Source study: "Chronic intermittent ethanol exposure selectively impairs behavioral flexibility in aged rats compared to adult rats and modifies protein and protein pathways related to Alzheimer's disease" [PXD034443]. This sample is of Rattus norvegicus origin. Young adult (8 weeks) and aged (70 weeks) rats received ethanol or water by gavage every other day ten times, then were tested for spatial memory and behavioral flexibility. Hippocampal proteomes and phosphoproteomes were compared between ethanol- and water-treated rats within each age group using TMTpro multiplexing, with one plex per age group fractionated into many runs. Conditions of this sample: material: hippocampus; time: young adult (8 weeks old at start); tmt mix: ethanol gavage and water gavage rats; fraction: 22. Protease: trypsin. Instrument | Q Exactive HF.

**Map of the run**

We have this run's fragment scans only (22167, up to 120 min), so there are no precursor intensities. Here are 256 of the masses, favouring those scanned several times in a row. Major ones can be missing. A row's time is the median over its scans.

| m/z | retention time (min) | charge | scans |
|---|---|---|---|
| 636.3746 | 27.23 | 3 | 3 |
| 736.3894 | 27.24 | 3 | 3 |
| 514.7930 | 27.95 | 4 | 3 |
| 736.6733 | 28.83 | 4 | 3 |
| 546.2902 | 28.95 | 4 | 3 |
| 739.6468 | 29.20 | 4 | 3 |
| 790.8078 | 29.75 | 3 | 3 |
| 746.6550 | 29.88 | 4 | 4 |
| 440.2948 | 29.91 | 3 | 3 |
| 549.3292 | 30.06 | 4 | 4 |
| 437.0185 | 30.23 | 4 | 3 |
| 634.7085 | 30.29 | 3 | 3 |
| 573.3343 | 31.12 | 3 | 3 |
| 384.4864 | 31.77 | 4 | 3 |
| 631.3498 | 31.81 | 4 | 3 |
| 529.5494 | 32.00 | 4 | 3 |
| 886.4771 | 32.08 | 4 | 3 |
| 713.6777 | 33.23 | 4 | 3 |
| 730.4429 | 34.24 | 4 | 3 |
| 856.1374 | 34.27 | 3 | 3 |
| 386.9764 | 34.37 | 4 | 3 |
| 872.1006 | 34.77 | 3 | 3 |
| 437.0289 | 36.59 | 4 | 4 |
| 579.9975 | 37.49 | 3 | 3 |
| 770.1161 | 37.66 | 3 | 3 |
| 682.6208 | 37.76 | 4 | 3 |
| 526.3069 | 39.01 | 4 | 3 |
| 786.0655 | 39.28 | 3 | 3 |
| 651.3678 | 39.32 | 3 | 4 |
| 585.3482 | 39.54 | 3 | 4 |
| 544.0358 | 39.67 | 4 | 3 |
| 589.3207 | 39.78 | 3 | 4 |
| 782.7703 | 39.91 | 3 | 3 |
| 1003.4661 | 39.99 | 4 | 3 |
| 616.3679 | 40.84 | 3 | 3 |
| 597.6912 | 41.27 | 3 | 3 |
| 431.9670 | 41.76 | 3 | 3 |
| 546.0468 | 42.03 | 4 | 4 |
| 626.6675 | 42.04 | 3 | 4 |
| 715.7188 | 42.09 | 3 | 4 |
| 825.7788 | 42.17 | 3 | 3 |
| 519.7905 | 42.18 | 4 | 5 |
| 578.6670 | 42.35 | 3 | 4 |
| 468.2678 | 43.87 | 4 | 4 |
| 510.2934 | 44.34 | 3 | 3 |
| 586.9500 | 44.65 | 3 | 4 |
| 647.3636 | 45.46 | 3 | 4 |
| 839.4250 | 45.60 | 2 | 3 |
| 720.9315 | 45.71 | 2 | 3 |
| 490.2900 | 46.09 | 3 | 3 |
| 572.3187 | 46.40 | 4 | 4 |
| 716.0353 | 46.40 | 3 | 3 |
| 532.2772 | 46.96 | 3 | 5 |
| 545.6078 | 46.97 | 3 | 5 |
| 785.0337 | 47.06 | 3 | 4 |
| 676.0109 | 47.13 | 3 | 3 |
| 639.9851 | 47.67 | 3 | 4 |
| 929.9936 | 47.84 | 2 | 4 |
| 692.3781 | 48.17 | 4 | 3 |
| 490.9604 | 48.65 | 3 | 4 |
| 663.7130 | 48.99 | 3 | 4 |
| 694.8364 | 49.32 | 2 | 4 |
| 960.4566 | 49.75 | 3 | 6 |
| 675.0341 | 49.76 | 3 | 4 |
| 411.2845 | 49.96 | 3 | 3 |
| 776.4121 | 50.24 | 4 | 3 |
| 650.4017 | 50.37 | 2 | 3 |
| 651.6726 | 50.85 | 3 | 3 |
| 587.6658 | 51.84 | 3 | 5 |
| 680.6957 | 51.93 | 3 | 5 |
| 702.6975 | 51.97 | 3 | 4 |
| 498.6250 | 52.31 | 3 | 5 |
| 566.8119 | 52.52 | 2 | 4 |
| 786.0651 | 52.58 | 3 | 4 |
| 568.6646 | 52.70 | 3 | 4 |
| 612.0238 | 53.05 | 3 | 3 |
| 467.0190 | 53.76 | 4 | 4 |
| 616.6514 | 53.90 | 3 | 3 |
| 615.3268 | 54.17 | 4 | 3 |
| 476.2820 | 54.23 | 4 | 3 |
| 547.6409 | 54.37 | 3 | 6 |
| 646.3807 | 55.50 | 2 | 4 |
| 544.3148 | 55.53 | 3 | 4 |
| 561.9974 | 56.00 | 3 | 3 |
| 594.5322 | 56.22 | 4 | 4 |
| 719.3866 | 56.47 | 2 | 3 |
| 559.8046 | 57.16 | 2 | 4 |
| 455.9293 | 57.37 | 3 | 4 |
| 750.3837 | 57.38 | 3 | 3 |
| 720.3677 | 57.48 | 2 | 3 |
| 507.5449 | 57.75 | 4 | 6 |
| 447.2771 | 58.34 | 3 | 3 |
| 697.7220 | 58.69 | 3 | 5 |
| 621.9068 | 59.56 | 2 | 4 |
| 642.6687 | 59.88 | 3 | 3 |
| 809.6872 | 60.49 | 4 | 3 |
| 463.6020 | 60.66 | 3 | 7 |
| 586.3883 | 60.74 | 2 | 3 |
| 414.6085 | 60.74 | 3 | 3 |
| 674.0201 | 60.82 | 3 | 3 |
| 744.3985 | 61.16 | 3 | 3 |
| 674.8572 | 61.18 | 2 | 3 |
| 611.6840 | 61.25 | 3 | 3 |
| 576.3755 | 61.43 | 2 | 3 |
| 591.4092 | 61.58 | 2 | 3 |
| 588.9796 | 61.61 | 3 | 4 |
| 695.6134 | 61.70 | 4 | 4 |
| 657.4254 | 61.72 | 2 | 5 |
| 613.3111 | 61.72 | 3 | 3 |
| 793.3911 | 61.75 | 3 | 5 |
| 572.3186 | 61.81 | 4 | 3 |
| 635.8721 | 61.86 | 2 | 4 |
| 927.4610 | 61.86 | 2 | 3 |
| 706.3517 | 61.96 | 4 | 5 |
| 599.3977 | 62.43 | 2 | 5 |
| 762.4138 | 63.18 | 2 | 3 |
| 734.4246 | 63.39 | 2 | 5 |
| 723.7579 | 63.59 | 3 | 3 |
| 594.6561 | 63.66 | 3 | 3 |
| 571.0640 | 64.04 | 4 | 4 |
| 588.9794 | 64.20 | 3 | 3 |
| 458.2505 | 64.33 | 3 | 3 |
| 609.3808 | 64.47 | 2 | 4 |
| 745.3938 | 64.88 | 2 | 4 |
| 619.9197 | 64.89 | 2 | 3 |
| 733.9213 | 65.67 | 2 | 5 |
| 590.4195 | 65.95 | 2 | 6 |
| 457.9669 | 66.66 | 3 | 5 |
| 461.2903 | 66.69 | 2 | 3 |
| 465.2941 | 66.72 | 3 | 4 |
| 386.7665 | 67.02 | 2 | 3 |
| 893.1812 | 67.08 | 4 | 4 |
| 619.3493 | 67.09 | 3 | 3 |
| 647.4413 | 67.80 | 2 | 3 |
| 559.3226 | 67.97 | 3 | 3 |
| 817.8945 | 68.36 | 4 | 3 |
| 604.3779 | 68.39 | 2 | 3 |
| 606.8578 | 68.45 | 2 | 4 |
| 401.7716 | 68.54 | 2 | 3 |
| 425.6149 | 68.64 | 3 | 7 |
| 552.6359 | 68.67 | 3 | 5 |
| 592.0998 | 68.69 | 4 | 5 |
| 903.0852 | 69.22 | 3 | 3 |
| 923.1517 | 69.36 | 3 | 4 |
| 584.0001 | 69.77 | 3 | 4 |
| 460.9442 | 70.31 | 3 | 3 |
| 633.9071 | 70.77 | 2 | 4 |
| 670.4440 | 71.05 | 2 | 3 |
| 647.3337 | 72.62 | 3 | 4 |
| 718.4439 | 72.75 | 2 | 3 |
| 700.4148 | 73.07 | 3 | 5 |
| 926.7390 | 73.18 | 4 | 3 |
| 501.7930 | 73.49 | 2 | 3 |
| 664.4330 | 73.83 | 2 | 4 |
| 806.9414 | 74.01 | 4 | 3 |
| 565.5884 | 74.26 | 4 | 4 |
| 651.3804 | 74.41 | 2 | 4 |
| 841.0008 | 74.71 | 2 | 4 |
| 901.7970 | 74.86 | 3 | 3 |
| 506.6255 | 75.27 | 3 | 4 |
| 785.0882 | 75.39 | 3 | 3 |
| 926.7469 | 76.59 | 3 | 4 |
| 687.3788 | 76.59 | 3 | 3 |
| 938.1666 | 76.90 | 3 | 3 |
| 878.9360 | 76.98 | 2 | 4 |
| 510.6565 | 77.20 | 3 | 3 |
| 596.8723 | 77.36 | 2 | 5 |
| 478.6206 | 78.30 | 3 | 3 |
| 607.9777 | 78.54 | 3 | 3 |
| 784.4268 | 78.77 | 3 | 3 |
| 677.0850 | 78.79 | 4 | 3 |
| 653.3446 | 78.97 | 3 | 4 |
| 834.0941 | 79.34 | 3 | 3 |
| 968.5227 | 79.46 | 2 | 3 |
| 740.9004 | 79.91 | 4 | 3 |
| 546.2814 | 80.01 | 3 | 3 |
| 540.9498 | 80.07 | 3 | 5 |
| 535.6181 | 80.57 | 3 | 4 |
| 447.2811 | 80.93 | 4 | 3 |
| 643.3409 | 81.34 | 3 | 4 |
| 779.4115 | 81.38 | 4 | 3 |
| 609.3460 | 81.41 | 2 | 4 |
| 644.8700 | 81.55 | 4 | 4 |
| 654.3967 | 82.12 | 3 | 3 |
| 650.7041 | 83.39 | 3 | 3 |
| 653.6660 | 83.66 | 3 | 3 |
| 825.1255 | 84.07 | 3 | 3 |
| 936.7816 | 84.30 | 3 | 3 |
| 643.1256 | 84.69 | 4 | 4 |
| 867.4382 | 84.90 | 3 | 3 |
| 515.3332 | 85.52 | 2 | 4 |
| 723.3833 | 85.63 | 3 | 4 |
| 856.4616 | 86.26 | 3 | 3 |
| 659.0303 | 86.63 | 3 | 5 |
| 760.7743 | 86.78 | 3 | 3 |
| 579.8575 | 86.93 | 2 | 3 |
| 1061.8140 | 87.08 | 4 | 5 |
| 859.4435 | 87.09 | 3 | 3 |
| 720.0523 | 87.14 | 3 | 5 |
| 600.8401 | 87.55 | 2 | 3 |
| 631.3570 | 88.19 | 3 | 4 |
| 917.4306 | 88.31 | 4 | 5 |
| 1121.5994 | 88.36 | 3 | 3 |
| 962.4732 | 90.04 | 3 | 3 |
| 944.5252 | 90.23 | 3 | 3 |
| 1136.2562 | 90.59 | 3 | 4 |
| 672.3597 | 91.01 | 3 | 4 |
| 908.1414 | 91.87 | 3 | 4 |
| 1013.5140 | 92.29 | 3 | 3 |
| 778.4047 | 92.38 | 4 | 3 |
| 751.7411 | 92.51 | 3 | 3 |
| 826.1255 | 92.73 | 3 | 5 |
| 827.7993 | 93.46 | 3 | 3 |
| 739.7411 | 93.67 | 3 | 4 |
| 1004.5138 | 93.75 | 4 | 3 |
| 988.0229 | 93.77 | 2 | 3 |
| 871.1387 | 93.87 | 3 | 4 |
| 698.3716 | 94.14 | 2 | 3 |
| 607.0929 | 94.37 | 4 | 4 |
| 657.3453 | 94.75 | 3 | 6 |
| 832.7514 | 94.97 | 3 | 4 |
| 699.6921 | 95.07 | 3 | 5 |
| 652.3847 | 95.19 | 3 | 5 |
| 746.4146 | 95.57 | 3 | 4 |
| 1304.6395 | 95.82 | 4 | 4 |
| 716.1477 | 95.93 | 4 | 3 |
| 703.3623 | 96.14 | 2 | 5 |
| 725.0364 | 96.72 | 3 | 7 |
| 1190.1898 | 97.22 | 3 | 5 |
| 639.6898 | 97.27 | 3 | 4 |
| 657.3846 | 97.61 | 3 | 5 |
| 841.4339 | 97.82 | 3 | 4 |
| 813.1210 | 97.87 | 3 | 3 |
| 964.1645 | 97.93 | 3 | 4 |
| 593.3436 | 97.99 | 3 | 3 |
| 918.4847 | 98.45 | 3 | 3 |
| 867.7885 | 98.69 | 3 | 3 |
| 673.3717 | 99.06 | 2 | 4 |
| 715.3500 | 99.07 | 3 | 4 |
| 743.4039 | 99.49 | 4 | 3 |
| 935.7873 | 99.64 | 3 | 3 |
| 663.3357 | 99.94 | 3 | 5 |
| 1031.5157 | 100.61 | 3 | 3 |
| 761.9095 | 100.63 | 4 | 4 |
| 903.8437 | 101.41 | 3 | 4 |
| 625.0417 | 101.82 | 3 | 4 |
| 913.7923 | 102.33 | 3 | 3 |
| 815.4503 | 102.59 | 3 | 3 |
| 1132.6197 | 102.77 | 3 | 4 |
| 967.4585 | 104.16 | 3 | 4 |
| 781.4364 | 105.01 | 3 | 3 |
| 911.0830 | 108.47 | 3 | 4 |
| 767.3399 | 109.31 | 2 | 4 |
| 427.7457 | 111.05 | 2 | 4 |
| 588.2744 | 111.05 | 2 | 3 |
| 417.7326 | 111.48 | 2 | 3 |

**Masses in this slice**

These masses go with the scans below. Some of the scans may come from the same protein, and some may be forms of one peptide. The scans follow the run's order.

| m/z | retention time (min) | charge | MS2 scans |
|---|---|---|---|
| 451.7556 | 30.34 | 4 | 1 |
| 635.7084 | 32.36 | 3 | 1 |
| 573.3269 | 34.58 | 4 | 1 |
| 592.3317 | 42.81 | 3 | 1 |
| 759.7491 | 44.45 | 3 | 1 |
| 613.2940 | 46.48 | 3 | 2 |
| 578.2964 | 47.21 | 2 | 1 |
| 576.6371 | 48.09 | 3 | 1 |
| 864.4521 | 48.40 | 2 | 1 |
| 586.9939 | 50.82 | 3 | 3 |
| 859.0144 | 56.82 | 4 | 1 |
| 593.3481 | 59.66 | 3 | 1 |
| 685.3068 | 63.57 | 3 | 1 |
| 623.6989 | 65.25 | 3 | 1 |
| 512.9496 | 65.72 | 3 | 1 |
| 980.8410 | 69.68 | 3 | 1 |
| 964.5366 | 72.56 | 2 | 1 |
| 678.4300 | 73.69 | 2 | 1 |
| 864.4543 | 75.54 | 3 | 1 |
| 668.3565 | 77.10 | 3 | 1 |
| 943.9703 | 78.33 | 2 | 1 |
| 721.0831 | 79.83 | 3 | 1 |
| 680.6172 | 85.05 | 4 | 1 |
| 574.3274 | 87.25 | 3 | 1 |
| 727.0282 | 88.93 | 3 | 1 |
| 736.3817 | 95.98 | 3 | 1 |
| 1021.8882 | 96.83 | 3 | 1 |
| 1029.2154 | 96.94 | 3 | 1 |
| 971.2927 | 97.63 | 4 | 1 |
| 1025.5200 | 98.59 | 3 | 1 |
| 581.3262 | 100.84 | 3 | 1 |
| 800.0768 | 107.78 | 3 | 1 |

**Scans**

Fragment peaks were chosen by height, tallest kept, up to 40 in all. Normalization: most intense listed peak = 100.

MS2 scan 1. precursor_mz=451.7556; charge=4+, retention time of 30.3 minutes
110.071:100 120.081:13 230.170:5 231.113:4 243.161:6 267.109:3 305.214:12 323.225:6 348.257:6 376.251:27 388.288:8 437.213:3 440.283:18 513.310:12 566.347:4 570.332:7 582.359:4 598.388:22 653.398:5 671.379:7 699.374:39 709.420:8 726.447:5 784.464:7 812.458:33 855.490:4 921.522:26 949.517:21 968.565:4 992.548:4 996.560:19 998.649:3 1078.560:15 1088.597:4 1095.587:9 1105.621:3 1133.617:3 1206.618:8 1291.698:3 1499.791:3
Peptide candidates:
* (tmtpro)-AHGELHEQFK(tmtpro) - 0.99
Protein: Dedicator of cytokinesis 7 (Dock7, A0A8I6ACL2)
Matched peaks: 110.071 [H immonium]; 699.374 [b4]; 812.458 [b5]; 376.251 [b1]; 921.522 [a6]; 598.388 [y2]; 949.517 [b6]; 1078.560 [b7]; 120.081 [F immonium]; 513.310 [b2]; 305.214 [tag ion]; 709.420 [y3-NH3]; 1206.618 [b8]; 784.464 [a5]; 671.379 [a4]; 570.332 [b3]; 348.257 [a1]; 726.447 [y3]; 992.548 [y5]; 855.490 [y4]; 1088.597 [y6-NH3]; 437.213 [HGEL internal]; 1291.698 [y8]; 267.109 [HE internal]

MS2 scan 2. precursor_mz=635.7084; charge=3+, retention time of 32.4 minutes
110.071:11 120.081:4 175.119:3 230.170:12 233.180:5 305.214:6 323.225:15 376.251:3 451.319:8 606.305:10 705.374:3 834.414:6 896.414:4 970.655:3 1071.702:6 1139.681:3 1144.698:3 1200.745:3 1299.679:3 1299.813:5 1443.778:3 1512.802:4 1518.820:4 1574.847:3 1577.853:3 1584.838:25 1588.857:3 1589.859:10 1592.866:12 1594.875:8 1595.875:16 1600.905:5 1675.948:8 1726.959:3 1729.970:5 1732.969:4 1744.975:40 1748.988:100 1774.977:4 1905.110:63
Peptide candidates:
* (tmtpro)-GEDVETSK(tmtpro)K(tmtpro) - 0.90
Protein: Endothelial differentiation-related factor 1 (Edf1, P69736)
Matched peaks: 1905.110 [precursor]; 606.305 [b3]; 451.319 [y1]; 305.214 [tag ion]; 834.414 [b5]; 1071.702 [y4]; 1299.813 [y6]; 705.374 [b4]; 1200.745 [y5]; 970.655 [y3]

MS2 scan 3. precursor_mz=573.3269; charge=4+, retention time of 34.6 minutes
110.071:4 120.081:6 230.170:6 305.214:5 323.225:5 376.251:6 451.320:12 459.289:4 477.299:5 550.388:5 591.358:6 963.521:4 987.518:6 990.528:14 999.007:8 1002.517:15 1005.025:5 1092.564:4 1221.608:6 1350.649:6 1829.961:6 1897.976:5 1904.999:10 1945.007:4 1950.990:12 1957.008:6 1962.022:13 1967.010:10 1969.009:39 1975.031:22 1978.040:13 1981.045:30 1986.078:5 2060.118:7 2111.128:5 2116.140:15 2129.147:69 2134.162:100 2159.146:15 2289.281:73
Peptide candidates:
* (tmtpro)-RFPEEEEEGK(tmtpro)K(tmtpro) - 0.90
Protein: Sorting nexin 10 (Snx10, A0A8I6APC8)
Matched peaks: 451.320 [y1]; 1350.649 [b8]; 591.358 [b2-NH3]; 1221.608 [b7]; 120.081 [F immonium]; 305.214 [tag ion]; 1092.564 [b6]; 963.521 [b5]

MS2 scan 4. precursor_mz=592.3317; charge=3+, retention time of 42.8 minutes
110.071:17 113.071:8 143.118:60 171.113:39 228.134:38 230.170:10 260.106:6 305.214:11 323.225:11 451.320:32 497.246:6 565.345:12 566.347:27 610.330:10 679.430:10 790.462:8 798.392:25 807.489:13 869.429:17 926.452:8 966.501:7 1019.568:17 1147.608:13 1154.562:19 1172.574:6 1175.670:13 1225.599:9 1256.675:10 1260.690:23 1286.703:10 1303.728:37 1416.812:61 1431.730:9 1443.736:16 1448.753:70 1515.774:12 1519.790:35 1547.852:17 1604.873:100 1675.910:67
Peptide candidates:
* VAGMLQRPDQLDK(tmtpro) - 0.99
Protein: Exocyst complex component 3 (Exoc3, Q62825)
Matched peaks: 1604.873 [y11]; 1675.910 [y12]; 1416.812 [y9]; 143.118 [a2]; 171.113 [b2]; 228.134 [b3]; 1303.728 [y8]; 451.320 [y1]; 566.347 [y2]; 1547.852 [y10]; 1019.568 [y6]; 1175.670 [y7]; 807.489 [y4]; 305.214 [tag ion]; 1286.703 [y8-NH3]; 679.430 [y3]; 790.462 [y4-NH3]; 497.246 [QRPD internal]; 260.106 [AGM internal]

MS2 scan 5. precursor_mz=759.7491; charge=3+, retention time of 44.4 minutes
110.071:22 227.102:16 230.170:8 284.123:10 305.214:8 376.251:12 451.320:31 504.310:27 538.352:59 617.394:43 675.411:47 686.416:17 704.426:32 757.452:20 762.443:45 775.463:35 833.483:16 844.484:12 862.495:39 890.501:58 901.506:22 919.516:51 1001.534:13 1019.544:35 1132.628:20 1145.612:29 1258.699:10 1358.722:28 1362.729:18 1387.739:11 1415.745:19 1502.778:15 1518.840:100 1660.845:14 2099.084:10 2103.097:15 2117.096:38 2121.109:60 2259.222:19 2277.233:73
Peptide candidates:
* (tmtpro)-AGAISASGPELEGASHSK(tmtpro) - 0.99
Protein: AHNAK nucleoprotein (Ahnak, A0ABK0LFP9)
Matched peaks: 2277.233 [precursor]; 538.352 [y2]; 890.501 [y6]; 919.516 [b8]; 675.411 [y3]; 762.443 [y4]; 617.394 [b4]; 862.495 [b7]; 775.463 [b6]; 1019.544 [y7]; 704.426 [b5]; 451.320 [y1]; 1145.612 [b10]; 1358.722 [y10]; 504.310 [b3]; 901.506 [b8-H2O]; 110.071 [H immonium]; 1132.628 [y8]; 757.452 [b6-H2O]; 1415.745 [y11]; 686.416 [b5-H2O]; 227.102 [PE internal]; 833.483 [y5]; 1502.778 [y12]; 1660.845 [y14]; 1001.534 [y7-H2O]; 376.251 [b1]; 844.484 [b7-H2O]; 1387.739 [b12]; 1258.699 [b11]; 284.123 [GPE internal]; 305.214 [tag ion]

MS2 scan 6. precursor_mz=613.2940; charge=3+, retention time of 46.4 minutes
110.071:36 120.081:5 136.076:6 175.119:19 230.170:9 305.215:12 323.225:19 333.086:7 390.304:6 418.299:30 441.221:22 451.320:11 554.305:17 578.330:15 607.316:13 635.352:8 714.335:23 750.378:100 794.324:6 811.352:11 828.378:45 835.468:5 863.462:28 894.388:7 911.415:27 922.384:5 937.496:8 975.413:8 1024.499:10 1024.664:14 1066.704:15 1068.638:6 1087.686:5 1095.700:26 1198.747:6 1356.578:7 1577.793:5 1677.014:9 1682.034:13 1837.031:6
Peptide candidates:
* (tmtpro)-LC(cam)GDLM(ox)NC(cam)LHER - 0.99
Protein: Protein kinase C and casein kinase substrate in neurons 2 protein (Pacsin2, Q9QY17)
Matched peaks: 750.378 [b4]; 828.378 [y6]; 110.071 [H immonium]; 418.299 [b1]; 863.462 [b5]; 911.415 [y7-CH4SO]; 714.335 [y5]; 441.221 [y3]; 175.119 [y1]; 554.305 [y4]; 578.330 [b2]; 305.215 [tag ion]; 811.352 [y6-NH3]; 1024.499 [y8-CH4SO]; 975.413 [y7]; 635.352 [b3]; 1356.578 [y11-CH4SO]; 333.086 [C(cam)GD internal]; 390.304 [a1]; 835.468 [a5]

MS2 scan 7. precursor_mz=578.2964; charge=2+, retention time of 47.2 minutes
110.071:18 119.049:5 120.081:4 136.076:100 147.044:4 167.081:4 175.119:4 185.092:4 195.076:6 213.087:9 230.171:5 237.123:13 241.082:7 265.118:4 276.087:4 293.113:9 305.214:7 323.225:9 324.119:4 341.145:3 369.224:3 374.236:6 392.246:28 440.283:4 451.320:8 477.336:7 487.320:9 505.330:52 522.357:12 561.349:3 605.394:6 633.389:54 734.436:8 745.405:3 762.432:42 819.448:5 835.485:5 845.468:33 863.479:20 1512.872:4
Peptide candidates: none found

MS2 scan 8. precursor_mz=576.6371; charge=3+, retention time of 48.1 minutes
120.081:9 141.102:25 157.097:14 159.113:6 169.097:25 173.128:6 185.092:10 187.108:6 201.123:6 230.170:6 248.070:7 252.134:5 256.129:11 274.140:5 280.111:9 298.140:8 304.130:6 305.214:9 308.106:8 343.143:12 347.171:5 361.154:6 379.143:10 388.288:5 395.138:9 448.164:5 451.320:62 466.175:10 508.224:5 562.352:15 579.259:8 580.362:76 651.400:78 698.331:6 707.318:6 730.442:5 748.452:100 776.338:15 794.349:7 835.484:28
Peptide candidates:
* LSC(cam)FAQSVSPAEK(tmtpro) - 0.99
Protein: Fascin (Fscn1, P85845)
Matched peaks: 748.452 [y4]; 651.400 [y3]; 580.362 [y2]; 451.320 [y1]; 835.484 [y5]; 141.102 [PA-CO internal]; 169.097 [PA internal]; 776.338 [b7-H2O]; 562.352 [y2-H2O]; 157.097 [SP-CO internal]; 343.143 [b3-H2O]; 256.129 [SPA internal]; 185.092 [SP internal]; 466.175 [SC(cam)FA internal]; 379.143 [C(cam)FA internal]; 395.138 [SC(cam)F internal]; 120.081 [F immonium]; 305.214 [tag ion]; 280.111 [C(cam)F-CO internal]; 579.259 [b5]; 308.106 [C(cam)F internal]; 298.140 [PAE internal]; 248.070 [SC(cam) internal]; 794.349 [b7]; 361.154 [b3]; 707.318 [b6]; 173.128 [a2]; 159.113 [SV-CO internal]; 187.108 [SV internal]; 201.123 [b2]; 730.442 [y4-H2O]; 274.140 [SVS internal]; 347.171 [FAQ internal]; 508.224 [b4]

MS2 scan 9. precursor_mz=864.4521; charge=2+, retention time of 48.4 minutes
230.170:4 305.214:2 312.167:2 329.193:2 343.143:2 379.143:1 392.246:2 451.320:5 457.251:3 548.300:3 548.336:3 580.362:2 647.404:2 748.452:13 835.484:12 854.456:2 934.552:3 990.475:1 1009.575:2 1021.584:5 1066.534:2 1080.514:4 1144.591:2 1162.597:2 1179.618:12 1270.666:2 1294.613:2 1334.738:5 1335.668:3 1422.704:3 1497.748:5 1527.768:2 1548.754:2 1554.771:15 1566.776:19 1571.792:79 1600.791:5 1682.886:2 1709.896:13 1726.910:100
The same neutral mass as scan 8, at another charge and at about the same time. Shared peaks include scan 8's y1, y2, y4 and y5.
Peptide candidates:
* LSC(cam)FAQSVSPAEK(tmtpro) - 0.90
Protein: Fascin (Fscn1, P85845)
Matched peaks: 748.452 [y4]; 835.484 [y5]; 451.320 [y1]; 1021.584 [y7]; 934.552 [y6]; 343.143 [b3-H2O]; 305.214 [tag ion]; 580.362 [y2]; 1527.768 [y11]

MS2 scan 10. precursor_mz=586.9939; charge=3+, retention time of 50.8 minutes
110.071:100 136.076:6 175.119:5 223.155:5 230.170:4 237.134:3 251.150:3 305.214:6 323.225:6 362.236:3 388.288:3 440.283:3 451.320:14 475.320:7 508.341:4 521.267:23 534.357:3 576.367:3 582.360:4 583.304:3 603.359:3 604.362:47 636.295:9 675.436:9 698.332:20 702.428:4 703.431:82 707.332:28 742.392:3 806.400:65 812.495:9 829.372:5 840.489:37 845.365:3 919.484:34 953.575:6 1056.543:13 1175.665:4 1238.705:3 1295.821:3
Peptide candidates:
* (tmtpro)-GIEVHIVADATSSR - 0.99
Protein: Isochorismatase domain-containing protein 1 (Isoc1, Q6I7R3)
Matched peaks: 110.071 [H immonium]; 703.431 [b4]; 806.400 [y8]; 604.362 [b3]; 840.489 [b5]; 919.484 [y9]; 707.332 [y7]; 521.267 [y5]; 1056.543 [y10]; 636.295 [y6]; 675.436 [a4]; 812.495 [a5]; 475.320 [b2]; 953.575 [b6]; 305.214 [tag ion]; 175.119 [y1]; 223.155 [HI-CO internal]; 576.367 [a3]; 251.150 [HI internal]; 237.134 [VH internal]; 1238.705 [b9]; 362.236 [b1]

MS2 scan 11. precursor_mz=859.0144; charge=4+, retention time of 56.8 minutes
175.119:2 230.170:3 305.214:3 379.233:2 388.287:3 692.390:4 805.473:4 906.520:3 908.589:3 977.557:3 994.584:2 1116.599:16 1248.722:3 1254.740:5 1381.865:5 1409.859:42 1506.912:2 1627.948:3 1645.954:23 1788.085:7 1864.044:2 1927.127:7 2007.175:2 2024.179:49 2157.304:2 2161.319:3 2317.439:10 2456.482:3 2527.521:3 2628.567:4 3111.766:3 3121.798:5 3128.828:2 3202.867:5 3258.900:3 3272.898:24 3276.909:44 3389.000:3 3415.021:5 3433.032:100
Peptide candidates:
* (tmtpro)-TASGALTAK(tmtpro)PPLAPK(tmtpro)PGTTVASGVTAR - 0.90
Protein: TBC1 domain family, member 10b (Predicted) (Tbc1d10b, A6I9M3)
Matched peaks: 3433.032 [precursor]; 2024.179 [y18]; 1409.859 [b9]; 1645.954 [y14]; 1116.599 [y12]; 2317.439 [b15]; 1788.085 [b13]; 1927.127 [y17]; 1381.865 [a9]; 805.473 [b6]; 692.390 [b5]; 2628.567 [y21]; 906.520 [b7]; 3258.900 [b26]; 305.214 [tag ion]; 908.589 [PPLAPK(tmtpro) internal]; 2527.521 [y20]; 977.557 [b8]; 2456.482 [y19]; 1627.948 [y14-H2O]; 379.233 [PPLA internal]; 175.119 [y1]; 1506.912 [b10]

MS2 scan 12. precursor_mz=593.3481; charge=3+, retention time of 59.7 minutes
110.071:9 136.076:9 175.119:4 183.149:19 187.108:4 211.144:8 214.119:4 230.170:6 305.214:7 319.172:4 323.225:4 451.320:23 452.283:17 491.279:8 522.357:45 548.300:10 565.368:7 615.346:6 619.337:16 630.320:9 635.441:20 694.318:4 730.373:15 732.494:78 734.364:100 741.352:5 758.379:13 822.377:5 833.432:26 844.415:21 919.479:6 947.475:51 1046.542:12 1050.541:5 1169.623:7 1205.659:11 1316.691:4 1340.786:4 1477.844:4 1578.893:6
Peptide candidates:
* (tmtpro)-GEGADVNVPLAK(tmtpro) - 0.99
Protein: AHNAK nucleoprotein (Ahnak, A0ABK0LFP9)
Matched peaks: 734.364 [b5]; 732.494 [y4]; 947.475 [b7]; 522.357 [y2]; 833.432 [b6]; 451.320 [y1]; 635.441 [y3]; 183.149 [PL-CO internal]; 619.337 [b4]; 1046.542 [b8]; 548.300 [b3]; 211.144 [PL internal]; 491.279 [b2]; 305.214 [tag ion]; 919.479 [a7]; 214.119 [VN internal]

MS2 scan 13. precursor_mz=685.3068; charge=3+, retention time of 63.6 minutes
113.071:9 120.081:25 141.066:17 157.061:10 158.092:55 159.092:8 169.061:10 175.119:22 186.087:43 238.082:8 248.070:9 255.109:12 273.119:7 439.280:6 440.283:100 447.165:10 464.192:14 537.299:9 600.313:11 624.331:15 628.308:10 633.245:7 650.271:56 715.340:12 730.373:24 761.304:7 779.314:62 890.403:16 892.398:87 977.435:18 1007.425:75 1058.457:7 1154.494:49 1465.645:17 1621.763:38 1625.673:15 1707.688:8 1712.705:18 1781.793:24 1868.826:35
Peptide candidates:
* (tmtpro)-NASC(cam)YFDIEWC(cam)ER - 0.99
Protein: Fascin (Fscn1, P85845)
Matched peaks: 892.398 [y6]; 1007.425 [y7]; 779.314 [y5]; 650.271 [y4]; 158.092 [y1-NH3]; 1154.494 [y8]; 120.081 [F immonium]; 175.119 [y1]; 464.192 [y3]; 447.165 [y3-NH3]; 248.070 [SC(cam) internal]; 159.092 [W immonium]; 761.304 [y5-H2O]; 633.245 [y4-NH3]

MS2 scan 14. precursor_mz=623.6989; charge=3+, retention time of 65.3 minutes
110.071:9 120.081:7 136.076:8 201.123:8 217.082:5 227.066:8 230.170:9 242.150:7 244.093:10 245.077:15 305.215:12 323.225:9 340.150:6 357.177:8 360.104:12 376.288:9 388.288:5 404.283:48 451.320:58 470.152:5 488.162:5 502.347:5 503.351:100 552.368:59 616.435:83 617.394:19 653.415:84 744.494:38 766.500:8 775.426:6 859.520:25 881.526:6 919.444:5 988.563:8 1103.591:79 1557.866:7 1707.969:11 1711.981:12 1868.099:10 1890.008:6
Peptide candidates:
* (tmtpro)-VVLQDEDITTK(tmtpro) - 0.99
Protein: Plexin-A2 (Plxna2, D3ZWP6)
Matched peaks: 503.351 [b2]; 653.415 [y3]; 616.435 [b3]; 1103.591 [b7]; 552.368 [y2]; 451.320 [y1]; 404.283 [b1]; 744.494 [b4]; 859.520 [b5]; 245.077 [DE internal]; 360.104 [DED internal]; 305.215 [tag ion]; 244.093 [QD internal]; 376.288 [a1]; 357.177 [LQD internal]; 988.563 [b6]; 766.500 [y4]; 227.066 [DE-H2O internal]; 242.150 [LQ internal]; 881.526 [y5]; 488.162 [QDED internal]; 217.082 [DE-CO internal]

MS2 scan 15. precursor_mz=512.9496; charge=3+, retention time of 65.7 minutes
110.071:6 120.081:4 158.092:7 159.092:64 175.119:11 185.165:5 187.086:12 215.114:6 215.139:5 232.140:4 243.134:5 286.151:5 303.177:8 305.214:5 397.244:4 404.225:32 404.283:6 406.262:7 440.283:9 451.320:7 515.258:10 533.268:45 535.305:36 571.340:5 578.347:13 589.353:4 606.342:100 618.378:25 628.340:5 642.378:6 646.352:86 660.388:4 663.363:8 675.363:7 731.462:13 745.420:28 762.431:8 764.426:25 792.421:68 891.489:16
Peptide candidates:
* (tmtpro)-TEAWVLETAGR - 0.99
Protein: Secernin-2 (Scrn2, Q6AYR8)
Matched peaks: 606.342 [b3]; 646.352 [y6]; 792.421 [b4]; 159.092 [W immonium]; 533.268 [y5]; 535.305 [b2]; 404.225 [y4]; 745.420 [y7]; 764.426 [a4]; 891.489 [b5]; 578.347 [a3]; 175.119 [y1]; 515.258 [y5-H2O]; 303.177 [y3]; 158.092 [y1-NH3]; 406.262 [b1]; 215.114 [y2-NH3]; 243.134 [LE internal]; 215.139 [LE-CO internal]; 286.151 [y3-NH3]; 305.214 [tag ion]; 628.340 [y6-H2O]; 232.140 [y2]

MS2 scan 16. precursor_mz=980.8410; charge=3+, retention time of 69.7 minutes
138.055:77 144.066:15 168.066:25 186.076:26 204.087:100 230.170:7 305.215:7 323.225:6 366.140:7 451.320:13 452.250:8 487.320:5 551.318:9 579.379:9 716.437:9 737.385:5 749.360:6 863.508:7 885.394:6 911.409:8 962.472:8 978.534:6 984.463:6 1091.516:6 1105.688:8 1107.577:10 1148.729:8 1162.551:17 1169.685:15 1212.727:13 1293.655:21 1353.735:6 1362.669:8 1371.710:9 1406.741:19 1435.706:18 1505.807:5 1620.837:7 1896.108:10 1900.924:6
Peptide candidates:
* (tmtpro)-M(ox)VGEK(tmtpro)C(triox)DVLWEDFHQK(tmtpro) - 0.90
Protein: Amphiphysin (Amph, O08838)
Matched peaks: 1293.655 [y7]; 1406.741 [y8]; 1435.706 [b7]; 1169.685 [b5]; 451.320 [y1]; 1107.577 [y6]; 1371.710 [b7-CH4SO]; 579.379 [y2]; 716.437 [y3]; 551.318 [b2]; 452.250 [b1]; 1105.688 [b5-CH4SO]; 305.215 [tag ion]; 863.508 [y4]; 1620.837 [y10]; 978.534 [y5]; 487.320 [b2-CH4SO]; 1505.807 [y9]; 737.385 [b4]

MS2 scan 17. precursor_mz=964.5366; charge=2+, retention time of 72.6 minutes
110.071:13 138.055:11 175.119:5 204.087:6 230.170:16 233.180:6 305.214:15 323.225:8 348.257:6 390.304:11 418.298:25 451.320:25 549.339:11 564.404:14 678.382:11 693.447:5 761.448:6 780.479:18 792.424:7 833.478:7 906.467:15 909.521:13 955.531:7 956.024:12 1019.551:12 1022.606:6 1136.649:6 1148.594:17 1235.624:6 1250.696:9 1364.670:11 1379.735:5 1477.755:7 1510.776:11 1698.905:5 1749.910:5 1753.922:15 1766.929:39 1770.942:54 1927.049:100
Peptide candidates:
* (tmtpro)-IMENNLESELK(tmtpro) - 0.99
Protein: Dedicator of cytokinesis 7 (Dock7, A0A8I6ACL2)
Matched peaks: 451.320 [y1]; 418.298 [b1]; 780.479 [y4]; 1148.594 [b7]; 305.214 [tag ion]; 906.467 [b5]; 564.404 [y2]; 909.521 [y5]; 1019.551 [b6]; 956.024 [precursor-NH3^2]; 1364.670 [b9]; 549.339 [b2]; 678.382 [b3]; 1510.776 [y10]; 390.304 [a1]; 1250.696 [y8]; 1477.755 [b10]; 792.424 [b4]; 955.531 [precursor-H2O^2]; 1235.624 [b8]; 1022.606 [y6]; 1136.649 [y7]; 693.447 [y3]; 1379.735 [y9]

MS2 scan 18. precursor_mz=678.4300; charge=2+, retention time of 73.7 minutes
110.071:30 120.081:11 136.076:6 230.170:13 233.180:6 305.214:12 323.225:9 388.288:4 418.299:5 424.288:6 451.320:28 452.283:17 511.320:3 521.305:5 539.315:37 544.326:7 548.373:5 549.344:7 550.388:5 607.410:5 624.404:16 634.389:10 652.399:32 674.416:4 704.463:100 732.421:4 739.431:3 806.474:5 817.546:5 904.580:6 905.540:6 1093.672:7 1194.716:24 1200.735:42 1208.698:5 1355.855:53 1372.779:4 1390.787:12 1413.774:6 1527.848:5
Peptide candidates:
* (tmtpro)-FSIPGVK(tmtpro) - 0.99
Protein: AHNAK nucleoprotein (Ahnak, A0ABK0LFP9)
Matched peaks: 704.463 [y4]; 1355.855 [precursor]; 539.315 [b2]; 652.399 [b3]; 451.320 [y1]; 452.283 [b1]; 624.404 [a3]; 305.214 [tag ion]; 120.081 [F immonium]; 634.389 [b3-H2O]; 904.580 [y6]; 905.540 [b6]; 424.288 [a1]; 817.546 [y5]; 521.305 [b2-H2O]; 806.474 [b5]; 550.388 [y2]; 607.410 [y3]; 511.320 [a2]

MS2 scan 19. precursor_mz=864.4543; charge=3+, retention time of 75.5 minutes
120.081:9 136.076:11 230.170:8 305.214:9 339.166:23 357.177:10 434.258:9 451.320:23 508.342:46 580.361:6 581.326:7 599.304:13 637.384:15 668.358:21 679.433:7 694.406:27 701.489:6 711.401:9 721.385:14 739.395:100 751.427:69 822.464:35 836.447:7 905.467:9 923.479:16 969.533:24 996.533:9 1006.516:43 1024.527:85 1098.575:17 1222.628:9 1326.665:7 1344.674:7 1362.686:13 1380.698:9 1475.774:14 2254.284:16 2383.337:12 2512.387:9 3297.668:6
Peptide candidates:
* (tmtpro)-EFSAPSTPTGTLEFAGGEGK(tmtpro) - 0.99
Protein: AHNAK nucleoprotein (Ahnak, A0ABK0LFP9)
Matched peaks: 739.395 [b4]; 1024.527 [b7]; 751.427 [y5]; 508.342 [y2]; 1006.516 [b7-H2O]; 822.464 [y6]; 694.406 [y4]; 969.533 [y7]; 451.320 [y1]; 668.358 [b3]; 1098.575 [y8]; 923.479 [b6]; 637.384 [y3]; 1475.774 [b12-H2O]; 721.385 [b4-H2O]; 599.304 [PTGTLE internal]; 1362.686 [b11-H2O]; 357.177 [APST internal]; 1222.628 [b9]; 711.401 [a4]; 1380.698 [b11]; 434.258 [b1]; 905.467 [b6-H2O]; 120.081 [F immonium]; 305.214 [tag ion]; 996.533 [a7]; 836.447 [b5]; 581.326 [b2]

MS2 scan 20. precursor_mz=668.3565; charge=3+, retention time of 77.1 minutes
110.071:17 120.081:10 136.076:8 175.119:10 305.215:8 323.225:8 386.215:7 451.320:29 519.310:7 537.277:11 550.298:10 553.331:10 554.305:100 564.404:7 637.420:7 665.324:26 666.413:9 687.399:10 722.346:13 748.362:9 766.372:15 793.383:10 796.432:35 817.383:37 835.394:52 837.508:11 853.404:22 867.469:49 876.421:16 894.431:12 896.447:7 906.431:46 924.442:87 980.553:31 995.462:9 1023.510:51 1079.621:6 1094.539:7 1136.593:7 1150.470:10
Peptide candidates:
* (tmtpro)-NMDTSAVLAEIPAGPGR - 0.99
Protein: Nuclear receptor-binding protein (Nrbp1, A0A8I6GAD6)
Matched peaks: 554.305 [y6]; 924.442 [b6]; 835.394 [b5-H2O]; 1023.510 [b7]; 867.469 [y9]; 906.431 [b6-H2O]; 796.432 [y8]; 980.553 [y10]; 665.324 [b3]; 853.404 [b5]; 766.372 [b4]; 537.277 [y6-NH3]; 550.298 [b2]; 175.119 [y1]; 748.362 [b4-H2O]; 305.215 [tag ion]; 896.447 [a6]; 386.215 [y4]; 1136.593 [b8]; 1079.621 [y11]

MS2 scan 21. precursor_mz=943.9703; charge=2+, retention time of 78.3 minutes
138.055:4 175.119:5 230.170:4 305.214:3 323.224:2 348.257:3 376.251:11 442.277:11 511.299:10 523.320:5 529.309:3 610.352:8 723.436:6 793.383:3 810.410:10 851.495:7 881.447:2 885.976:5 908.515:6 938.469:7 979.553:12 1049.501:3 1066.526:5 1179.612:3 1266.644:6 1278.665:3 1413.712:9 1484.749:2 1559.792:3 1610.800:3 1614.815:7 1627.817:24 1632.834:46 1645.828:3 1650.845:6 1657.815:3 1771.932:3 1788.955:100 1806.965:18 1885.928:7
Peptide candidates:
* (tmtpro)-AFSIQGAPSDS(ph)GPLR - 0.85
* (tmtpro)-AFSIQGAPS(ph)DSGPLR - 0.15
Protein: Amphiphysin (Amph, O08838)
Matched peaks for the first candidate: 979.553 [b7]; 376.251 [b1]; 442.277 [y4]; 511.299 [y5-H3PO4]; 810.410 [y8-H3PO4]; 1413.712 [y14-H3PO4]; 610.352 [b3]; 938.469 [y10-H3PO4]; 851.495 [b5]; 908.515 [b6]; 1266.644 [y13-H3PO4]; 723.436 [b4]; 1066.526 [y11-H3PO4]; 523.320 [b2]; 175.119 [y1]; 305.214 [tag ion]; 348.257 [a1]; 1179.612 [y12-H3PO4]; 1278.665 [b10]; 881.447 [y9-H3PO4]

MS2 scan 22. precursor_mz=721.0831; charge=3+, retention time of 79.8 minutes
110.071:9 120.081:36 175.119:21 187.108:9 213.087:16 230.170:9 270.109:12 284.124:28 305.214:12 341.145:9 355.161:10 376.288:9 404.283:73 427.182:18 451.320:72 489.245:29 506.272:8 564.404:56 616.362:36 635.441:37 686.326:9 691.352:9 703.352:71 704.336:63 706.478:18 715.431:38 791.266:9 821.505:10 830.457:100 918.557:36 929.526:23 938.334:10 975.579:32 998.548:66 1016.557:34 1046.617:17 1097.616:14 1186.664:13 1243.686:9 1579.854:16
Peptide candidates:
* (tmtpro)-VPDVDVSVAGPDAALK(tmtpro) - 0.99
Protein: AHNAK nucleoprotein (Ahnak, A0ABK0LFP9)
Matched peaks: 830.457 [b5]; 404.283 [b1]; 451.320 [y1]; 998.548 [b7-H2O]; 564.404 [y2]; 715.431 [b4]; 635.441 [y3]; 616.362 [b3]; 918.557 [y6]; 1016.557 [b7]; 975.579 [y7]; 284.124 [PDA internal]; 929.526 [b6]; 706.478 [y4]; 427.182 [PDVD internal]; 1046.617 [y8]; 213.087 [PD internal]; 1097.616 [b8-H2O]; 1186.664 [b9]; 305.214 [tag ion]; 270.109 [GPD internal]; 821.505 [y5]; 355.161 [PDAA internal]; 187.108 [VS internal]; 1243.686 [b10]; 376.288 [a1]; 341.145 [AGPD internal]

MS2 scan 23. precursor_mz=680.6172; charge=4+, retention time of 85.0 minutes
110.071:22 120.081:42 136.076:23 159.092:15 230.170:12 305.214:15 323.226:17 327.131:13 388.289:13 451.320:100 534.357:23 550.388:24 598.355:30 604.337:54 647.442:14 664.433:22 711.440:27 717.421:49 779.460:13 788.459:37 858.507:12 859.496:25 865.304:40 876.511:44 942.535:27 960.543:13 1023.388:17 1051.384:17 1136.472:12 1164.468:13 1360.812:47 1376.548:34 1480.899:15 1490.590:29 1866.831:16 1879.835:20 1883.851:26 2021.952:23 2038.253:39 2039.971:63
Peptide candidates:
* (tmtpro)-NGQLAATVETAGDSELFLM(ox)K(tmtpro) - 0.90
Protein: Fascin (Fscn1, P85845)
Matched peaks: 451.320 [y1]; 604.337 [b3]; 717.421 [b4]; 120.081 [F immonium]; 788.459 [b5]; 598.355 [y2]; 711.440 [y3]; 942.535 [b7-H2O]; 859.496 [b6]; 534.357 [y2-CH4SO]; 305.214 [tag ion]; 647.442 [y3-CH4SO]; 960.543 [b7]; 858.507 [y4]

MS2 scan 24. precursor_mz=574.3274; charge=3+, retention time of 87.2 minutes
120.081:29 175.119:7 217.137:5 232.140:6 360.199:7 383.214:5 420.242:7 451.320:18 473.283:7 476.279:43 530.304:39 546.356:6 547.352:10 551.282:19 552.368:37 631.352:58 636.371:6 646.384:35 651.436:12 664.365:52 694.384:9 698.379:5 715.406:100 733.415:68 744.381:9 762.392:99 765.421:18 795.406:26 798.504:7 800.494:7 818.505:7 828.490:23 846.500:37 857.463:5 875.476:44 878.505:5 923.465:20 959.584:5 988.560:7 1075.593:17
Peptide candidates:
* (tmtpro)-GNVASLIMTGLQGR - 0.99
Protein: Plexin-A2 (Plxna2, D3ZWP6)
Matched peaks: 715.406 [b5-H2O]; 762.392 [y7]; 733.415 [b5]; 631.352 [y6]; 875.476 [y8]; 476.279 [b2]; 530.304 [y5]; 846.500 [b6]; 646.384 [b4]; 828.490 [b6-H2O]; 1075.593 [y10]; 547.352 [a3]; 744.381 [y7-H2O]; 818.505 [a6]; 175.119 [y1]; 473.283 [y4]; 988.560 [y9]; 360.199 [y3]; 232.140 [y2]; 857.463 [y8-H2O]; 959.584 [b7]

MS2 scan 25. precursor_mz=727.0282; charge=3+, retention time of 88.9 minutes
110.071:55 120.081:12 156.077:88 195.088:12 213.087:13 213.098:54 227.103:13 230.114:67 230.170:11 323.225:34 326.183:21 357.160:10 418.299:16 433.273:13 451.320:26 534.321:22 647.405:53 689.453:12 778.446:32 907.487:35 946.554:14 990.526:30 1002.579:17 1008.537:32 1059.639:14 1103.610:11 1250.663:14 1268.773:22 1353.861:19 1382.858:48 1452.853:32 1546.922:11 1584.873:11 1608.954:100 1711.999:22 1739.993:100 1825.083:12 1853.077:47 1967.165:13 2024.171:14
Peptide candidates:
* (tmtpro)-QTIMETLEQGPMQASPN - 0.99
Protein: Exocyst complex component 3 (Exoc3, Q62825)
Matched peaks: 230.114 [y2]; 647.405 [b3]; 907.487 [b5]; 778.446 [b4]; 1008.537 [b6]; 990.526 [b6-H2O]; 534.321 [b2]; 1250.663 [b8]; 433.273 [b1]; 213.087 [y2-NH3]; 1103.610 [b7-H2O]; 357.160 [PMQ internal]

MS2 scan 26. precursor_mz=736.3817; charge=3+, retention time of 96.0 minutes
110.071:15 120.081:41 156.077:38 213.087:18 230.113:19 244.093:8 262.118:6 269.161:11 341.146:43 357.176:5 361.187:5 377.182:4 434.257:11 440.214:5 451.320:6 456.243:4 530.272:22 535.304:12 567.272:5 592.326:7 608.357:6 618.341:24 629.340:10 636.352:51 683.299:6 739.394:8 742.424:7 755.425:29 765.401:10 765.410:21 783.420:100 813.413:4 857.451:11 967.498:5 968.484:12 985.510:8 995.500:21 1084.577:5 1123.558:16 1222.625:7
Peptide candidates:
* (tmtpro)-ETTFPDQVQDLVFNLH - 0.99
Protein: Dedicator of cytokinesis 7 (Dock7, A0A8I6ACL2)
Matched peaks: 783.420 [b4]; 636.352 [b3]; 341.146 [PDQ internal]; 120.081 [F immonium]; 156.077 [y1]; 755.425 [a4]; 618.341 [b3-H2O]; 530.272 [y4]; 765.410 [b4-H2O]; 995.500 [b6]; 213.087 [PD internal]; 1123.558 [b7]; 110.071 [H immonium]; 535.304 [b2]; 968.484 [y8-NH3]; 434.257 [b1]; 269.161 [y2]; 857.451 [y7]; 629.340 [y5]; 985.510 [y8]; 244.093 [DQ internal]; 742.424 [y6]; 1222.625 [b8]; 262.118 [FN internal]; 683.299 [PDQVQD internal]; 608.357 [a3]; 967.498 [y8-H2O]; 357.176 [QDL internal]; 1084.577 [y9]; 361.187 [VFN internal]; 440.214 [PDQV internal]; 456.243 [VQDL internal]

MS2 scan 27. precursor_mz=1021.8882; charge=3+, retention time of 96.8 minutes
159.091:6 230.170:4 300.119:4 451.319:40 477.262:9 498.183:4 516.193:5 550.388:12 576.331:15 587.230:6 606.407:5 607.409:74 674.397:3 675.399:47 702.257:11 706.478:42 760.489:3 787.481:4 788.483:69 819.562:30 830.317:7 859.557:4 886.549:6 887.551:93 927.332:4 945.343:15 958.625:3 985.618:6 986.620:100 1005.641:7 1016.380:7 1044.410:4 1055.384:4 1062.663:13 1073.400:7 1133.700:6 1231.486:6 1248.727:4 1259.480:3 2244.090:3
Peptide candidates:
* (tmtpro)-GDVVLVVPSDSEADQDAGWLVGVK(tmtpro) - 0.99
Protein: Amphiphysin (Amph, O08838)
Matched peaks: 986.620 [b7]; 887.551 [b6]; 607.409 [y3]; 788.483 [b5]; 675.399 [b4]; 706.478 [y4]; 451.319 [y1]; 819.562 [y5]; 576.331 [b3]; 1062.663 [y7]; 550.388 [y2]; 477.262 [b2]; 1005.641 [y6]; 159.091 [W immonium]; 587.230 [PSDSEA internal]; 1133.700 [y8]; 516.193 [PSDSE internal]; 859.557 [a6]; 300.119 [PSD internal]; 1248.727 [y9]; 958.625 [a7]; 760.489 [a5]

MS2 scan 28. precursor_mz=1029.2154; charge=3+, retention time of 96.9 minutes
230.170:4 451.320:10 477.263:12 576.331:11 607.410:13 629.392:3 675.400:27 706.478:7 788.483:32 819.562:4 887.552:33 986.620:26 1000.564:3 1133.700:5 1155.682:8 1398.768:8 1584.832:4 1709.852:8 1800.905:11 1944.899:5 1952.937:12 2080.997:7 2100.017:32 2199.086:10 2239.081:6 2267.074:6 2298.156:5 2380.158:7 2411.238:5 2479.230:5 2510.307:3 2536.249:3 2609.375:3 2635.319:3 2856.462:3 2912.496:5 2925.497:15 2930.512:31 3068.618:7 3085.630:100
Relative to scan 27, the neutral mass is about 21.98 Da heavier. Shared peaks include scan 27's b5, b6, b7, y1, y3, y4, y5 and y8.
Peptide candidates:
* (tmtpro)-GDVVLVVPSDSEADQDAGWLVGVK(tmtpro) with a sodium ion in place of a proton (+21.982 Da); the site is not settled - 0.90
Protein: Amphiphysin (Amph, O08838)
Matched peaks: 3085.630 [precursor]; 887.552 [b6]; 2100.017 [y17]; 788.483 [b5]; 675.400 [b4]; 986.620 [b7]; 607.410 [y3]; 477.263 [b2]; 1952.937 [b16]; 576.331 [b3]; 1800.905 [y14]; 451.320 [y1]; 2199.086 [y18]; 1709.852 [b14]; 706.478 [y4]; 2080.997 [b18]; 2380.158 [b20]; 2267.074 [b19]; 2239.081 [a19]; 1133.700 [y8]; 2411.238 [y20]; 2479.230 [b21]; 2298.156 [y19]; 1584.832 [y12]; 819.562 [y5]; 2536.249 [b22]; 2609.375 [y22]; 2635.319 [b23]; 2510.307 [y21]

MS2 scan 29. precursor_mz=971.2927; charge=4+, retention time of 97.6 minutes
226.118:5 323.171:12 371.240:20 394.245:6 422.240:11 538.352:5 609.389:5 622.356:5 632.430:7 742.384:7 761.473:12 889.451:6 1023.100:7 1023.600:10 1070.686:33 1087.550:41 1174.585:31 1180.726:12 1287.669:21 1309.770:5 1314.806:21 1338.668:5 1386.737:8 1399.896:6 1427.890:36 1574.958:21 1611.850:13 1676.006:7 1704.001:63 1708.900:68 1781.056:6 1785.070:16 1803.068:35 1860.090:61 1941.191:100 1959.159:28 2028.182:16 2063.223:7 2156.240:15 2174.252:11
Peptide candidates:
* (tmtpro)-SVFK(tmtpro)PFIFEVGVSQPPQVLSPTFGAQDPVR - 0.99
Protein: Secernin-2 (Scrn2, Q6AYR8)
Matched peaks: 1708.900 [y16]; 1704.001 [b9]; 1860.090 [b11]; 1087.550 [y10]; 1427.890 [b7]; 1803.068 [b10]; 1070.686 [b4]; 1174.585 [y11]; 1959.159 [b12]; 1287.669 [y12]; 1574.958 [b8]; 1314.806 [b6]; 371.240 [y3]; 2028.182 [b13-H2O]; 1785.070 [b10-H2O]; 2156.240 [b14-H2O]; 1611.850 [y15]; 323.171 [QPP internal]; 422.240 [PPQV internal]; 2174.252 [b14]; 1023.600 [b13^2]; 1386.737 [y13]; 1676.006 [a9]; 742.384 [y7]; 889.451 [y8]; 1399.896 [a7]; 226.118 [QP internal]; 622.356 [PPQVLS internal]

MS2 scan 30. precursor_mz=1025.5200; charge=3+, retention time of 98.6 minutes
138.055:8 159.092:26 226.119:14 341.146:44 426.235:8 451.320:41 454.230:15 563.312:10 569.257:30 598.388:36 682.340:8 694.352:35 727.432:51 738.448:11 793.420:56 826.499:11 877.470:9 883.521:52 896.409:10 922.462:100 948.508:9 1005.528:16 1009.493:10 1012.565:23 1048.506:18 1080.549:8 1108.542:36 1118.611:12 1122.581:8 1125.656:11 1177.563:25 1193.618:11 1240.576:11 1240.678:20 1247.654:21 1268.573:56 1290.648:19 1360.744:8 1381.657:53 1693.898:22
Peptide candidates:
* (tmtpro)-SGNMVEWC(cam)LPQDIDLEGVEFK(tmtpro) - 0.99
Protein: DENN domain-containing protein 11 (Dennd11, Q0PGW2)
Matched peaks: 922.462 [b6]; 793.420 [b5]; 1268.573 [b8]; 1381.657 [b9]; 883.521 [y5]; 727.432 [y3]; 341.146 [PQD internal]; 451.320 [y1]; 598.388 [y2]; 1108.542 [b7]; 694.352 [b4]; 569.257 [PQDID internal]; 159.092 [W immonium]; 1012.565 [y6]; 1693.898 [y12]; 1240.678 [y8]; 454.230 [LPQD internal]; 226.119 [PQ internal]; 826.499 [y4]; 1125.656 [y7]; 1240.576 [a8]; 563.312 [b3]; 682.340 [PQDIDL internal]; 1080.549 [a7]

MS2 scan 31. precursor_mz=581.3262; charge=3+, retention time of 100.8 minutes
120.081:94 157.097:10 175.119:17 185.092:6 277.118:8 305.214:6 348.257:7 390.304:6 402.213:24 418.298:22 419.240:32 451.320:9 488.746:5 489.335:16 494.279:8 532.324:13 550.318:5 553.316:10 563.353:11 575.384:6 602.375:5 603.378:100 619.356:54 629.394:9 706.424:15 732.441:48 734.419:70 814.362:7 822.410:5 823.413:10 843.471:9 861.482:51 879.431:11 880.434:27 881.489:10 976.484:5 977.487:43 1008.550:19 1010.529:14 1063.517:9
Peptide candidates:
* (tmtpro)-IANMFELSLPFR - 0.99
Protein: Dedicator of cytokinesis 7 (Dock7, A0A8I6ACL2)
Matched peaks: 603.378 [b3]; 120.081 [F immonium]; 734.419 [b4]; 619.356 [y5]; 861.482 [y7]; 732.441 [y6]; 419.240 [y3]; 402.213 [y3-NH3]; 418.298 [b1]; 1008.550 [y8]; 175.119 [y1]; 489.335 [b2]; 706.424 [a4]; 1010.529 [b6]; 532.324 [y4]; 881.489 [b5]; 843.471 [y7-H2O]; 277.118 [FE internal]; 305.214 [tag ion]; 575.384 [a3]; 390.304 [a1]

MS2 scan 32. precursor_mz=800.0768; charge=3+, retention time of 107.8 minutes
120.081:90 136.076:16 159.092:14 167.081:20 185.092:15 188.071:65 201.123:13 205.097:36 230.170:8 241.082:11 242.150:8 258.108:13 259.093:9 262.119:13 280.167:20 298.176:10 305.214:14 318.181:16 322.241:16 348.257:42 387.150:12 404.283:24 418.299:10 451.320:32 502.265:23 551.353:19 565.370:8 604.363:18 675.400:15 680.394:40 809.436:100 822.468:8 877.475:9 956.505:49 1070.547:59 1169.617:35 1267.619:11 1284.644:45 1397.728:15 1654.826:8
Peptide candidates:
* (tmtpro)-VFEEFNVDLQEELPSLW - 0.99
Protein: Amphiphysin (Amph, O08838)
Matched peaks: 809.436 [b4]; 120.081 [F immonium]; 1070.547 [b6]; 956.505 [b5]; 1284.644 [b8]; 680.394 [b3]; 205.097 [y1]; 1169.617 [b7]; 404.283 [b1]; 502.265 [y4]; 167.081 [PS-H2O internal]; 280.167 [LPS-H2O internal]; 551.353 [b2]; 318.181 [y2]; 185.092 [PS internal]; 1397.728 [b9]; 159.092 [W immonium]; 305.214 [tag ion]; 262.119 [FN internal]; 201.123 [SL internal]; 258.108 [QE internal]; 387.150 [QEE internal]; 1267.619 [b8-NH3]; 241.082 [EE-H2O internal]; 298.176 [LPS internal]; 259.093 [EE internal]; 1654.826 [b11]; 242.150 [LQ internal]

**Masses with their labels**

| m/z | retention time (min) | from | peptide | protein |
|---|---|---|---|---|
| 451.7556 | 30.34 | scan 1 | (tmtpro)-AHGELHEQFK(tmtpro) | Dock7 |
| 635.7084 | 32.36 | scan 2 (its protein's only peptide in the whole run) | (tmtpro)-GEDVETSK(tmtpro)K(tmtpro) | Edf1 (rests on one peptide) |
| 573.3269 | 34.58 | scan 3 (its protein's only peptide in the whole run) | (tmtpro)-RFPEEEEEGK(tmtpro)K(tmtpro) | Snx10 (rests on one peptide) |
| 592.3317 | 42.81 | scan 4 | VAGMLQRPDQLDK(tmtpro) | Exoc3 |
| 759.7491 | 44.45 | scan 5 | (tmtpro)-AGAISASGPELEGASHSK(tmtpro) | Ahnak |
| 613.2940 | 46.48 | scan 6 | (tmtpro)-LC(cam)GDLM(ox)NC(cam)LHER | Pacsin2 |
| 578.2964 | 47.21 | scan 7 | unknown | - |
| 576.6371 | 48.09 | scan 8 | LSC(cam)FAQSVSPAEK(tmtpro) | Fscn1 |
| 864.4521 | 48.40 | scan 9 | LSC(cam)FAQSVSPAEK(tmtpro) | Fscn1 |
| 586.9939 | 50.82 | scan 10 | (tmtpro)-GIEVHIVADATSSR | Isoc1 |
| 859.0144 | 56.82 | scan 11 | (tmtpro)-TASGALTAK(tmtpro)PPLAPK(tmtpro)PGTTVASGVTAR | Tbc1d10b |
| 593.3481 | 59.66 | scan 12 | (tmtpro)-GEGADVNVPLAK(tmtpro) | Ahnak |
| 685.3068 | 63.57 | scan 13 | (tmtpro)-NASC(cam)YFDIEWC(cam)ER | Fscn1 |
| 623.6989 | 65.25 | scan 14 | (tmtpro)-VVLQDEDITTK(tmtpro) | Plxna2 |
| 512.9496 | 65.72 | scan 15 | (tmtpro)-TEAWVLETAGR | Scrn2 |
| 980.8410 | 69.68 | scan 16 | (tmtpro)-M(ox)VGEK(tmtpro)C(triox)DVLWEDFHQK(tmtpro) | Amph |
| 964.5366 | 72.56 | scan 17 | (tmtpro)-IMENNLESELK(tmtpro) | Dock7 |
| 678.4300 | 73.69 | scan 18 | (tmtpro)-FSIPGVK(tmtpro) | Ahnak |
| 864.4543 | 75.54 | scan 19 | (tmtpro)-EFSAPSTPTGTLEFAGGEGK(tmtpro) | Ahnak |
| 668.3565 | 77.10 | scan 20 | (tmtpro)-NMDTSAVLAEIPAGPGR | Nrbp1 |
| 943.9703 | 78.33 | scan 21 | (tmtpro)-AFSIQGAPSDS(ph)GPLR (site uncertain) | Amph |
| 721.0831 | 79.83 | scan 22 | (tmtpro)-VPDVDVSVAGPDAALK(tmtpro) | Ahnak |
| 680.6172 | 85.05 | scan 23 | (tmtpro)-NGQLAATVETAGDSELFLM(ox)K(tmtpro) | Fscn1 |
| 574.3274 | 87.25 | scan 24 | (tmtpro)-GNVASLIMTGLQGR | Plxna2 |
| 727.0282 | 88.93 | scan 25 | (tmtpro)-QTIMETLEQGPMQASPN | Exoc3 |
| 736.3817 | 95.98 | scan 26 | (tmtpro)-ETTFPDQVQDLVFNLH | Dock7 |
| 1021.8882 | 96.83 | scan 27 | (tmtpro)-GDVVLVVPSDSEADQDAGWLVGVK(tmtpro) | Amph |
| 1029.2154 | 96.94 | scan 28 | (tmtpro)-GDVVLVVPSDSEADQDAGWLVGVK(tmtpro), carrying a sodium ion in place of a proton (+21.982 Da) at an undetermined site | Amph |
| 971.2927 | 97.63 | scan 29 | (tmtpro)-SVFK(tmtpro)PFIFEVGVSQPPQVLSPTFGAQDPVR | Scrn2 |
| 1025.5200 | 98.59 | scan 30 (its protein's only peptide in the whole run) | (tmtpro)-SGNMVEWC(cam)LPQDIDLEGVEFK(tmtpro) | Dennd11 (rests on one peptide) |
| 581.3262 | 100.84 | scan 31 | (tmtpro)-IANMFELSLPFR | Dock7 |
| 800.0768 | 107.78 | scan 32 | (tmtpro)-VFEEFNVDLQEELPSLW | Amph |

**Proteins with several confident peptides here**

- Scans 1, 17, 26 and 31: 4 peptides of Dedicator of cytokinesis 7 (Dock7, A0A8I6ACL2). These scans cover residues 761-771, 1169-1180, 1626-1641 and 1944-1953 of its 2131 residues.
- Scans 4 and 25: 2 peptides of Exocyst complex component 3 (Exoc3, Q62825). These scans cover residues 26-38 and 719-735 of its 755 residues.
- Scans 5, 12, 18, 19 and 22: 5 peptides of AHNAK nucleoprotein (Ahnak, A0ABK0LFP9). These scans cover residues 263-280, 668-686, 4859-4874 and 5583-5602 of its 5678 residues.
- Scans 8, 9, 13 and 23: 3 peptides of Fascin (Fscn1, P85845). These scans cover residues 119-131, 331-343 and 360-379 of its 493 residues.
- Scans 14 and 24: 2 peptides of Plexin-A2 (Plxna2, D3ZWP6). These scans cover residues 1384-1397 and 1563-1573 of its 1894 residues.
- Scans 15 and 29: 2 peptides of Secernin-2 (Scrn2, Q6AYR8). These scans cover residues 167-177 and 314-343 of its 423 residues.
- Scans 16, 21, 27, 28 and 32: 4 peptides of Amphiphysin (Amph, O08838). These scans cover residues 97-112, 179-195, 242-256 and 634-657 of its 683 residues.